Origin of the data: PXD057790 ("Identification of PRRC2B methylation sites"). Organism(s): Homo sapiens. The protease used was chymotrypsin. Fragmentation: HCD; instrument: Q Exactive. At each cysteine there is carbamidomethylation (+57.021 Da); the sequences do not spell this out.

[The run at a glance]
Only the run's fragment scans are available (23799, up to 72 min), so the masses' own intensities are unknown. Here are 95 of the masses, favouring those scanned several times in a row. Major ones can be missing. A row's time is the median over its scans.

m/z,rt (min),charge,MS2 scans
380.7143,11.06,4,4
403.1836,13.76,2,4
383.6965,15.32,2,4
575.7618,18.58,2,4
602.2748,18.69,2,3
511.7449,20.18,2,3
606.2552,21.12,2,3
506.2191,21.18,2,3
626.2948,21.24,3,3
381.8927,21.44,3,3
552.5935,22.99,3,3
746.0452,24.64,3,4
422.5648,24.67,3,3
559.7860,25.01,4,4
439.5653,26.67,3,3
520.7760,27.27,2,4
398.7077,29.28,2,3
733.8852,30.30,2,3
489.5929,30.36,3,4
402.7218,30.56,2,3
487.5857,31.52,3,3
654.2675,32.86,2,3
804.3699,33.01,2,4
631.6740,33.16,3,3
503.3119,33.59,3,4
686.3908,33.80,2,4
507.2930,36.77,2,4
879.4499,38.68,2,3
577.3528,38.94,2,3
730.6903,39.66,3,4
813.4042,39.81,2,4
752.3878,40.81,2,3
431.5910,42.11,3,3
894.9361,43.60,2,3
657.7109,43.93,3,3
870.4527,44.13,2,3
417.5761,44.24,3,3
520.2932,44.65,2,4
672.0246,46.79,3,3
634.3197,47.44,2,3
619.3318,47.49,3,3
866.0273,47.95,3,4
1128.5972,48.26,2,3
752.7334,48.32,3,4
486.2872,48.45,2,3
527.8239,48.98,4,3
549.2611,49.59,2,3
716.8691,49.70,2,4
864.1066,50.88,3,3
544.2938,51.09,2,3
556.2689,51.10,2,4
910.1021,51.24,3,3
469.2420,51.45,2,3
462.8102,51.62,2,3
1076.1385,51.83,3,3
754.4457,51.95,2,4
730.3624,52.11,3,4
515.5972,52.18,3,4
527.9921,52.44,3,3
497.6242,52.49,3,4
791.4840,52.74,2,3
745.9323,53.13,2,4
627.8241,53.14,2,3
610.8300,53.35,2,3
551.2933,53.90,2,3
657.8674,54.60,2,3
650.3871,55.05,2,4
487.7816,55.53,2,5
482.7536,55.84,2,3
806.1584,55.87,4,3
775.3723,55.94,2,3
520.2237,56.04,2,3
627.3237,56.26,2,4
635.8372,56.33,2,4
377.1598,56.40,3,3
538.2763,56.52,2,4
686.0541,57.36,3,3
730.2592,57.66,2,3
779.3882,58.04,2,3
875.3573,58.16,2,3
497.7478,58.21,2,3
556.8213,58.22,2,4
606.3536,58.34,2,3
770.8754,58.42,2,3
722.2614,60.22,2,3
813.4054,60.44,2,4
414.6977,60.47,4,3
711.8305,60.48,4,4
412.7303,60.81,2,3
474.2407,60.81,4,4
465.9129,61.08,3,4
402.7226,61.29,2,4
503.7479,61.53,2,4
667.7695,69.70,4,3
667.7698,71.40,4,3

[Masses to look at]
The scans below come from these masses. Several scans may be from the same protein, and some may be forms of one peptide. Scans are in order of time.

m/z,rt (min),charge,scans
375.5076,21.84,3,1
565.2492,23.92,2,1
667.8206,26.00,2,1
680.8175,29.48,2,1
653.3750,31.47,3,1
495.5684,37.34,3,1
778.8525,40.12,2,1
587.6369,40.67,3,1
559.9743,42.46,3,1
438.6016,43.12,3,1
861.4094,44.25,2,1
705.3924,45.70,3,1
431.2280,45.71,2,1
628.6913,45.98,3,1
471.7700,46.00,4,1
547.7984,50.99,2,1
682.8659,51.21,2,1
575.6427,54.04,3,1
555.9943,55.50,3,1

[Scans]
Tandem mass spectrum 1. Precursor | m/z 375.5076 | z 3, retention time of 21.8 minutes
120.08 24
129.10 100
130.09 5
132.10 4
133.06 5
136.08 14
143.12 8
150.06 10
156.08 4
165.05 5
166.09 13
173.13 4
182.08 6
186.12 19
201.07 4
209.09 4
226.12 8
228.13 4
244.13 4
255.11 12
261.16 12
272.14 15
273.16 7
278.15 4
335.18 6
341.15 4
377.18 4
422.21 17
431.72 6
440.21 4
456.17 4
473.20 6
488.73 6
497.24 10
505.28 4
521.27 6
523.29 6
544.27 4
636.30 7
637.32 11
Potential peptides:
#1 MNDKDVSGKM (high, 99%)
Protein: Heat shock protein 105 kDa (HSPH1, Q92598)
Ions assigned: 150.06 y1; 278.15 y2; 335.18 y3; 422.21 y4; 440.21 y8(2+); 488.73 y9-17(2+); 497.24 y9(2+); 521.27 y5; 636.30 y6

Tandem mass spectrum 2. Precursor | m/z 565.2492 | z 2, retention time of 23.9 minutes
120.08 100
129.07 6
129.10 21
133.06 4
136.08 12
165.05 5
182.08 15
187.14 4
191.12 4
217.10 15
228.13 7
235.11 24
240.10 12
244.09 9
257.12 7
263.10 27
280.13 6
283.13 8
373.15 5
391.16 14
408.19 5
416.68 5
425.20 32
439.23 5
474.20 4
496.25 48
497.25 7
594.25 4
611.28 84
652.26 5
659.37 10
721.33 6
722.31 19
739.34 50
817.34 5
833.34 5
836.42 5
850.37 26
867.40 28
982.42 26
Potential peptides:
#1 FDQQN(deam)GRTY (high, 99%)
Protein: Histone H1.10 (H1-10, Q92522)
Ions assigned: 120.08 Imm-F; 136.08 Imm-Y; 182.08 y1; 235.11 a2; 244.09 internal DQ; 257.12 internal QQ; 263.10 b2; 283.13 y2; 373.15 b3-18; 391.16 b3; 425.20 y7-18(2+); 439.23 y3; 496.25 y4; 594.25 y5-17; 611.28 y5; 721.33 y6-18; 722.31 y6-17; 739.34 y6; 850.37 y7-17; 867.40 y7; 982.42 y8

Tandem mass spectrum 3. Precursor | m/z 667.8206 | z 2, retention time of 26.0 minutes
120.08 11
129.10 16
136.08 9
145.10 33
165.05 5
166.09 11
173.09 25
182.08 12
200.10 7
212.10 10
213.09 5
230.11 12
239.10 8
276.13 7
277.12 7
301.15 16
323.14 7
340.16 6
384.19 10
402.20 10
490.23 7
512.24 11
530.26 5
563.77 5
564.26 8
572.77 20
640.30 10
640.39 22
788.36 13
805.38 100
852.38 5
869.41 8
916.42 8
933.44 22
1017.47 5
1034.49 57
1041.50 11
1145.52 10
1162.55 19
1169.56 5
Potential peptides:
#1 TAQTQPREEQF (high, 99%)
Ions assigned: 120.08 Imm-F; 145.10 a2; 166.09 y1; 173.09 b2; 200.10 internal AQ; 212.10 internal QT-18; 230.11 internal QT; 276.13 y2-18; 277.12 y2-17; 301.15 b3; 384.19 b4-18; 402.20 b4; 512.24 b5-18; 530.26 b5; 572.77 y9-18(2+); 640.30 internal PREEQ; 788.36 y6-17; 805.38 y6; 916.42 y7-17; 933.44 y7; 1017.47 y8-17; 1034.49 y8; 1041.50 b9; 1145.52 y9-17; 1162.55 y9; 1169.56 b10

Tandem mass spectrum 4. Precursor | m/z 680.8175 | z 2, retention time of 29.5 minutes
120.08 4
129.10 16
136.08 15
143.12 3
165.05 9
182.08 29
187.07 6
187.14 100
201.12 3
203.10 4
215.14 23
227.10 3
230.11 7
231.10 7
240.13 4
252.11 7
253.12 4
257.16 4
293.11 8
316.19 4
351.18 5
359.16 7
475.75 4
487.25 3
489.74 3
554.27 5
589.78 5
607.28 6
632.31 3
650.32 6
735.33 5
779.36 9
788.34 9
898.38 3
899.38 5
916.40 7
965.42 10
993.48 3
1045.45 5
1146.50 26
Potential peptides:
#1 TITEQKYEGEY (high, 99%)
Protein: ATP-binding cassette sub-family D member 3 (ABCD3, P28288)
Ions assigned: 136.08 Imm-Y; 182.08 y1; 187.07 internal EG; 187.14 a2; 203.10 internal TE-28; 215.14 b2; 231.10 internal TE; 257.16 internal QK; 293.11 y2-18; 316.19 b3; 359.16 internal TEQ; 487.25 internal TEQK; 788.34 y6; 899.38 y7-17; 916.40 y7; 993.48 b8; 1045.45 y8; 1146.50 y9

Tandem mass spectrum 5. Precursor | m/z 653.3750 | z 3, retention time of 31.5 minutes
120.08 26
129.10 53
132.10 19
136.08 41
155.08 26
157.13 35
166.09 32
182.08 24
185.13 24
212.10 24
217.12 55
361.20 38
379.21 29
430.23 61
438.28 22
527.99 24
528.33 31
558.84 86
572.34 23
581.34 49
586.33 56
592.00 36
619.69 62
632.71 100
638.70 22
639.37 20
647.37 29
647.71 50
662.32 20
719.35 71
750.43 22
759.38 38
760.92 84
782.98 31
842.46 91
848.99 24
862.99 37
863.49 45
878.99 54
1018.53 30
Potential peptides: no peptide assigned

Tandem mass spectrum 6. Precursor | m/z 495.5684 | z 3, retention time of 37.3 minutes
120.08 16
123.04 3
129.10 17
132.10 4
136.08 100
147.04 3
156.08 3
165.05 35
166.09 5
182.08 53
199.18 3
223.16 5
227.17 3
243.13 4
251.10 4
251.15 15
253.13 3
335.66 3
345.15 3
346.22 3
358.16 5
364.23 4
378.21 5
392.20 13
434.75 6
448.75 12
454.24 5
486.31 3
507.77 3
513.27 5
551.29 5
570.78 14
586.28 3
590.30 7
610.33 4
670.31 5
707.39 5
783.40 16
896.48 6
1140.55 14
Potential peptides:
#1 KSTHSELLEDYY (high, 99%)
Protein: ATP-binding cassette sub-family D member 3 (ABCD3, P28288)
Ions assigned: 136.08 Imm-Y; 182.08 y1; 199.18 internal LL-28; 227.17 internal LL; 243.13 internal EL; 335.66 b6(2+); 345.15 y2; 358.16 internal LED; 392.20 b7(2+); 448.75 b8(2+); 454.24 b4; 513.27 b9(2+); 570.78 b10(2+); 670.31 b6; 783.40 b7; 896.48 b8; 1140.55 b10

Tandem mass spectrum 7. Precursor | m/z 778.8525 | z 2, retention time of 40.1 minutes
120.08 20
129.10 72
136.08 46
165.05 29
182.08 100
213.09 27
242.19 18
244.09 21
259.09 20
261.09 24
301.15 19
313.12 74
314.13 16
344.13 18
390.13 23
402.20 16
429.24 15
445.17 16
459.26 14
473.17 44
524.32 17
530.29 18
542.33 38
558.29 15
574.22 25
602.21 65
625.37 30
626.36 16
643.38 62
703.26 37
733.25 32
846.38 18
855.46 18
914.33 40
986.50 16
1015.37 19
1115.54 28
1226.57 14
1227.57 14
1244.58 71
Potential peptides: no confident match

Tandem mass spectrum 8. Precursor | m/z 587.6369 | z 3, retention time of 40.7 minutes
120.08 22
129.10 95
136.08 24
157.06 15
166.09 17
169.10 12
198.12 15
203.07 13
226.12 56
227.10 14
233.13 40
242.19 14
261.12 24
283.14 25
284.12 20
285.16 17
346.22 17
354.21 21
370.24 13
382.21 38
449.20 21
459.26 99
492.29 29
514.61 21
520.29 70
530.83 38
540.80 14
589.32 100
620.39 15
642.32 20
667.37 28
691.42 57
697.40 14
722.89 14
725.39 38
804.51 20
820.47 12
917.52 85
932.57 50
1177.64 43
Potential peptides:
#1 SDPQGVPYPEAKIGRF (high, 99%)
Protein: Heat shock protein 105 kDa (HSPH1, Q92598)
Ions assigned: 120.08 Imm-F; 136.08 Imm-Y; 166.09 y1; 198.12 internal PQ-28; 203.07 b2; 226.12 internal PQ; 227.10 internal PE; 233.13 internal PY-28; 242.19 internal KI; 261.12 internal PY; 283.14 internal PQG; 285.16 internal QGV; 346.22 y6(2+); 370.24 internal AKIG; 382.21 internal PQGV; 459.26 y8(2+); 492.29 y4; 520.29 y14(3+); 540.80 y9(2+); 589.32 y10(2+); 620.39 y5; 642.32 internal PQGVPY; 667.37 y12(2+); 691.42 y6; 722.89 y13-17(2+); 820.47 y7; 917.52 y8; 1177.64 y10

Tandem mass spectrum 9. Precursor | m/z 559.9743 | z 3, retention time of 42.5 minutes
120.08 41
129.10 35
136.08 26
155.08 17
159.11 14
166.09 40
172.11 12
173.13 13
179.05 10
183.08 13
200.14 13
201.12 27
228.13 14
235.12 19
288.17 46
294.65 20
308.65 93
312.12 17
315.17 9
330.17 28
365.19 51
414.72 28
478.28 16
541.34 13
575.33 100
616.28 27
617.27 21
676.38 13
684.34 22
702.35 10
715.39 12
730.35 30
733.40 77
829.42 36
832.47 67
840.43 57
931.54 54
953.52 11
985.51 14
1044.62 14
Potential peptides:
#1 QAEAPHIVVGTPGRVF (high, 99%)
Protein: Eukaryotic initiation factor 4A-II (EIF4A2, Q14240)
Ions assigned: 120.08 Imm-F; 155.08 internal PG; 166.09 y1; 172.11 a2; 183.08 b2-17; 235.12 internal PH; 288.17 y5(2+); 308.65 b6-18(2+); 312.12 b3-17; 365.19 b7-18(2+); 414.72 b8-18(2+); 478.28 y4; 575.33 y5; 616.28 b6-18; 617.27 b6-17; 676.38 y6; 715.39 y7-18; 730.35 b7-17; 733.40 y7; 829.42 b8-17; 832.47 y8; 931.54 y9; 985.51 b10-17; 1044.62 y10

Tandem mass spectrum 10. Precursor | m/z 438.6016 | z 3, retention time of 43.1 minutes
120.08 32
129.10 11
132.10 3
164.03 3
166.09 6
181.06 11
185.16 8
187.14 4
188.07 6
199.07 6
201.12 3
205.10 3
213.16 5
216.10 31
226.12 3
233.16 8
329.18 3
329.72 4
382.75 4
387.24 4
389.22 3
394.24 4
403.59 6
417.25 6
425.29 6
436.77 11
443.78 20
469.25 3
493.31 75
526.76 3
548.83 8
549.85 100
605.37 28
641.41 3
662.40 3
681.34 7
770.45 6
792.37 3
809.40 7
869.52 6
Potential peptides:
#1 SQLVVETIRRL (high, 99%)
Protein: Histone H1.10 (H1-10, Q92522)
Ions assigned: 132.10 y1; 185.16 internal LV-28; 199.07 b2-17; 213.16 internal LV; 216.10 b2; 329.18 b3; 329.72 y5(2+); 394.24 y6(2+); 443.78 y7(2+); 493.31 y8(2+); 549.85 y9(2+); 605.37 y10-17(2+); 641.41 y5-17; 770.45 y6-17; 869.52 y7-17

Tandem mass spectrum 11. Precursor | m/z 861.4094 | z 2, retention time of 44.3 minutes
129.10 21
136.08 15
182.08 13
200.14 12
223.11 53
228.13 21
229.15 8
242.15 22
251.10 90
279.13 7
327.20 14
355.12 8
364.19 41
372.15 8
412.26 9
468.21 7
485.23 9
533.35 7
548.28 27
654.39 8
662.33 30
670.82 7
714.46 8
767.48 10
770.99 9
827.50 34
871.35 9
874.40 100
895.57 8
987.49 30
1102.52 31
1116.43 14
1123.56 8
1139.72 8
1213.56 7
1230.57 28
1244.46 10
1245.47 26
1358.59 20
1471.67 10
Potential peptides:
#1 SYLQQDLPDNPERF (high, 99%)
Protein: Zinc finger protein RFP (TRIM27, P14373)
Ions assigned: 136.08 Imm-Y; 223.11 a2; 242.15 internal LQ; 251.10 b2; 364.19 b3; 372.15 internal QQD; 485.23 internal LQQD; 548.28 y4; 662.33 y5; 670.82 y11-18(2+); 874.40 y7; 987.49 y8; 1102.52 y9; 1230.57 y10

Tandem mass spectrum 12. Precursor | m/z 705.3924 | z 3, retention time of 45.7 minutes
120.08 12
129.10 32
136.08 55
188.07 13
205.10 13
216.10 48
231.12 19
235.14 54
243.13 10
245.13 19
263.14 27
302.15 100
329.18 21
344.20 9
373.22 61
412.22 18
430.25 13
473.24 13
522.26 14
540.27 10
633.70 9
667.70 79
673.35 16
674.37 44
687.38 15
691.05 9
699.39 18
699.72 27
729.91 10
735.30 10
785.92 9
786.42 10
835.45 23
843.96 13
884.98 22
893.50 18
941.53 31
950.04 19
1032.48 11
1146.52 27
Compared with scan 10, this peptide measures about 800.37 Da heavier. Recurring here: that scan's b2 and b3. Shifted by that mass, divided by the ion's charge: that scan's y5(2+) to 729.91 (y13(2+) here), y7(2+) to 843.96 (y15(2+) here), y8(2+) to 893.50 (y16(2+) here), y9(2+) to 950.04 (y17(2+) here).
Potential peptides:
#1 SQLVVETIRRLGERNGSSL (low, 60%)
Protein: Histone H1.10 (H1-10, Q92522), if the peptide is right
Ions assigned: 216.10 b2; 329.18 b3; 633.70 y17(3+); 699.39 p-18(3+); 699.72 p-17(3+); 729.91 y13(2+); 785.92 y14-17(2+); 835.45 y15-17(2+); 843.96 y15(2+); 884.98 y16-17(2+); 893.50 y16(2+); 941.53 y17-17(2+); 950.04 y17(2+)

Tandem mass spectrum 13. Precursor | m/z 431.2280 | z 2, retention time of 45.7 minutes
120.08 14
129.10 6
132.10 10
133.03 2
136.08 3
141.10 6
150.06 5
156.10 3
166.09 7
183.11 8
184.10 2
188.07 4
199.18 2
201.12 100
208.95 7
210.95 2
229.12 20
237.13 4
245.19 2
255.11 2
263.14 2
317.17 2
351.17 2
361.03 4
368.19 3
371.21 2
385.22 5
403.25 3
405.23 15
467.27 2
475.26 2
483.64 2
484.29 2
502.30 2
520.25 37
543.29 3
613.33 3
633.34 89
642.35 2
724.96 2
Potential peptides:
#1 DLLDRVM (fairly high, 90%)
#2 DLVERVM (very low, 5%)
The evidence is split between these peptides.
Protein: RuvB-like 1 (RUVBL1, Q9Y265)
Ions assigned for the leading candidate: 150.06 y1; 201.12 a2; 229.12 b2; 317.17 y5(2+); 371.21 internal DRV; 385.22 internal LDR; 405.23 y3; 484.29 internal LDRV; 520.25 y4; 613.33 b5; 633.34 y5

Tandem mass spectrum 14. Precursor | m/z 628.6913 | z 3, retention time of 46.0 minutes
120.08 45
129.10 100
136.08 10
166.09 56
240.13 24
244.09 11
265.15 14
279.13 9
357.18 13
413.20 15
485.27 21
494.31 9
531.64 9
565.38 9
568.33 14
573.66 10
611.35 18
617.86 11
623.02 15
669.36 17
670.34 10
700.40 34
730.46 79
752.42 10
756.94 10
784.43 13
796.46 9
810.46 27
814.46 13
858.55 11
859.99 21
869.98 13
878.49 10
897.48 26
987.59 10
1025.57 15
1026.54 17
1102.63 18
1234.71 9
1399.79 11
Potential peptides:
#1 KQDLPSLDEKPRIVVF (high, 99%)
Protein: Heat shock protein 105 kDa (HSPH1, Q92598)
Ions assigned: 120.08 b2-18(2+); 166.09 y1; 240.13 b2-17; 244.09 internal QD; 265.15 y2; 357.18 internal QDL; 413.20 internal DLPS; 485.27 b4; 494.31 y8(2+); 565.38 internal PRIVV; 623.02 p-17(3+); 669.36 b6; 670.34 internal PSLDEK; 700.40 y12(2+); 730.46 y6; 752.42 b13-17(2+); 756.94 y13(2+); 810.46 b14(2+); 814.46 y14(2+); 858.55 y7; 859.99 b15(2+); 869.98 y15-17(2+); 878.49 y15(2+); 897.48 b8; 987.59 y8; 1102.63 y9; 1399.79 y12

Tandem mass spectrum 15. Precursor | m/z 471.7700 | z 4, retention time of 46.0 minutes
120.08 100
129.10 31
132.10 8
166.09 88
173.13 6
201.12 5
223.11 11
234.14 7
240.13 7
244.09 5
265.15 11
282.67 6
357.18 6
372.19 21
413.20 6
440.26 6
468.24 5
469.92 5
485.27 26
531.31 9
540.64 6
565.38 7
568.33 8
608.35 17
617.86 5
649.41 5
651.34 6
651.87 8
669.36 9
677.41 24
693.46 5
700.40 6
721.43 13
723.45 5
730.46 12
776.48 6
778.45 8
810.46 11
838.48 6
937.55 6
Same neutral mass as scan 14, at another charge and at about the same time. Recurring here: scan 14's b4, b6, b14(2+), y1, y2, y6 and y12(2+).
Potential peptides:
#1 KQDLPSLDEKPRIVVF (high, 99%)
Protein: Heat shock protein 105 kDa (HSPH1, Q92598)
Ions assigned: 120.08 b2-18(2+); 166.09 y1; 173.13 internal SL-28; 201.12 internal SL; 240.13 b2-17; 244.09 internal QD; 265.15 y2; 357.18 internal QDL; 372.19 b3; 413.20 internal DLPS; 468.24 b4-17; 469.92 b12(3+); 485.27 b4; 540.64 b14(3+); 565.38 internal PRIVV; 608.35 y10(2+); 651.34 b6-18; 651.87 y11(2+); 669.36 b6; 700.40 y12(2+); 730.46 y6; 810.46 b14(2+)

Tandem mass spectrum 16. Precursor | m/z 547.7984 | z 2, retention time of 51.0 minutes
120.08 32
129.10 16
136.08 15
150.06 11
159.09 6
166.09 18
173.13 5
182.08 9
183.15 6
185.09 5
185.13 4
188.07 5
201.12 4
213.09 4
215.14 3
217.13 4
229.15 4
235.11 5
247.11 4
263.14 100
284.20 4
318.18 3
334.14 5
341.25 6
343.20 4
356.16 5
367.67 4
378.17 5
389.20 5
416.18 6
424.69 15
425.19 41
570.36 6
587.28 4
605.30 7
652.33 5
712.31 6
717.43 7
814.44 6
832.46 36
Potential peptides:
#1 KVLGTAFDPF (high, 99%)
Protein: Heat shock protein 105 kDa (HSPH1, Q92598)
Ions assigned: 120.08 Imm-F; 166.09 y1; 185.09 internal DP-28; 213.09 internal DP; 263.14 y2; 334.14 internal AFD; 341.25 b3; 343.20 internal LGTA; 378.17 y3; 570.36 b6; 717.43 b7; 814.44 b8-18; 832.46 b8

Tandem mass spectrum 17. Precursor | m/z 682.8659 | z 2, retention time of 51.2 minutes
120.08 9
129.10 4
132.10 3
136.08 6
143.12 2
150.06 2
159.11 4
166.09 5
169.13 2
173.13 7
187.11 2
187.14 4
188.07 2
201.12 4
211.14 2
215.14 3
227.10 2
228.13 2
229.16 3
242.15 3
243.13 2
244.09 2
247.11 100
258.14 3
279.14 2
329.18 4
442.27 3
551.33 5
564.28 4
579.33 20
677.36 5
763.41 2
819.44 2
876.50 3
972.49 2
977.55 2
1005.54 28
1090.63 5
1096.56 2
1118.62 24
Potential peptides: none found

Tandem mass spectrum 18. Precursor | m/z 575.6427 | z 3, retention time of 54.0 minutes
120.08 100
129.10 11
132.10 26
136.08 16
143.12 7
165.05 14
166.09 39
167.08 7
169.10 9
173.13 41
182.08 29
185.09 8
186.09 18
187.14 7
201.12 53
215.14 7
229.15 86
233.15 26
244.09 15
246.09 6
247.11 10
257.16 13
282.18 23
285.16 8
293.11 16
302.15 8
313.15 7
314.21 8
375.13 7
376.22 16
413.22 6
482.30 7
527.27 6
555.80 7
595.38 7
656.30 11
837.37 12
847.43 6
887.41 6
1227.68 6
Potential peptides:
#1 KKPVTDCVISVPSFF picked at isotope +1 (medium, 75%)
Protein: Heat shock protein 105 kDa (HSPH1, Q92598), if the peptide is right
Ions assigned: 120.08 Imm-F; 129.10 b2(2+); 166.09 y1; 313.15 y2; 375.13 internal DCV; 555.80 b10-18(2+); 1227.68 b11

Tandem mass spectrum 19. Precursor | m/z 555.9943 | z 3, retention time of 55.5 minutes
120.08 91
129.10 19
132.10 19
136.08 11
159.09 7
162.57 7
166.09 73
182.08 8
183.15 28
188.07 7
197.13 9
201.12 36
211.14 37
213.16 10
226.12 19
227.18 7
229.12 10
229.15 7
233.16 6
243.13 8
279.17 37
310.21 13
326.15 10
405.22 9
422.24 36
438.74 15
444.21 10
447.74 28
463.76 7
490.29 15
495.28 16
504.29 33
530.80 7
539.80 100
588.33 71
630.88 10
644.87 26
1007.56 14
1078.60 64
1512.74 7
Potential peptides:
#1 LHRALESSIAPIVIF (high, 98%)
Protein: RuvB-like 1 (RUVBL1, Q9Y265)
Ions assigned: 120.08 Imm-F; 166.09 y1; 183.15 internal PI-28; 201.12 internal SI; 211.14 internal PI; 213.16 internal IV; 243.13 internal LE; 279.17 y2; 310.21 internal PIV; 438.74 b8-18(2+); 447.74 b8(2+); 495.28 b9-18(2+); 504.29 b9(2+); 530.80 b10-18(2+); 539.80 b10(2+); 588.33 b11(2+); 644.87 b12(2+); 1007.56 b9; 1078.60 b10

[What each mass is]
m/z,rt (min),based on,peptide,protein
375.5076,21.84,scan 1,MNDKDVSGKM,HSPH1
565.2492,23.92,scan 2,FDQQN(deam)GRTY,H1-10
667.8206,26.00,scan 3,TAQTQPREEQF,-
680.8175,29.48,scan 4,TITEQKYEGEY,ABCD3
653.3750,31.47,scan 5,not assigned,-
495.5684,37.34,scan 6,KSTHSELLEDYY,ABCD3
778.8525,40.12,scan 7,not assigned,-
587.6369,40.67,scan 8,SDPQGVPYPEAKIGRF,HSPH1
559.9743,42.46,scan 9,QAEAPHIVVGTPGRVF,EIF4A2
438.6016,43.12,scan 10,SQLVVETIRRL,H1-10
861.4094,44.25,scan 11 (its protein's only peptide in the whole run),SYLQQDLPDNPERF,TRIM27 (rests on one peptide)
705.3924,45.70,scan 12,SQLVVETIRRLGERNGSSL (uncertain),"H1-10, if the peptide is right"
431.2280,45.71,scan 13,DLLDRVM,RUVBL1
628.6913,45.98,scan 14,KQDLPSLDEKPRIVVF,HSPH1
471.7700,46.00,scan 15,KQDLPSLDEKPRIVVF,HSPH1
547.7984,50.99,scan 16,KVLGTAFDPF,HSPH1
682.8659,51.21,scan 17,not assigned,-
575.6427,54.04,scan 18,KKPVTDCVISVPSFF picked at isotope +1 (uncertain),"HSPH1, if the peptide is right"
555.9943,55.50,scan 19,LHRALESSIAPIVIF,RUVBL1

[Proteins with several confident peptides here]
- Scans 1, 8, 14, 15 and 16: 4 peptides of Heat shock protein 105 kDa (HSPH1, Q92598). These scans cover residues 185-200, 221-230, 292-301 and 447-462 of its 858 residues. Scan 18 may belong here too.
- Scans 2 and 10: 2 peptides of Histone H1.10 (H1-10, Q92522). These scans cover residues 49-59 and 80-88 of its 213 residues. Scan 12 may belong here too.
- Scans 4 and 6: 2 peptides of ATP-binding cassette sub-family D member 3 (ABCD3, P28288). These scans cover residues 255-265 and 347-358 of its 659 residues.
- Scans 13 and 19: 2 peptides of RuvB-like 1 (RUVBL1, Q9Y265). These scans cover residues 315-329 and 353-359 of its 456 residues.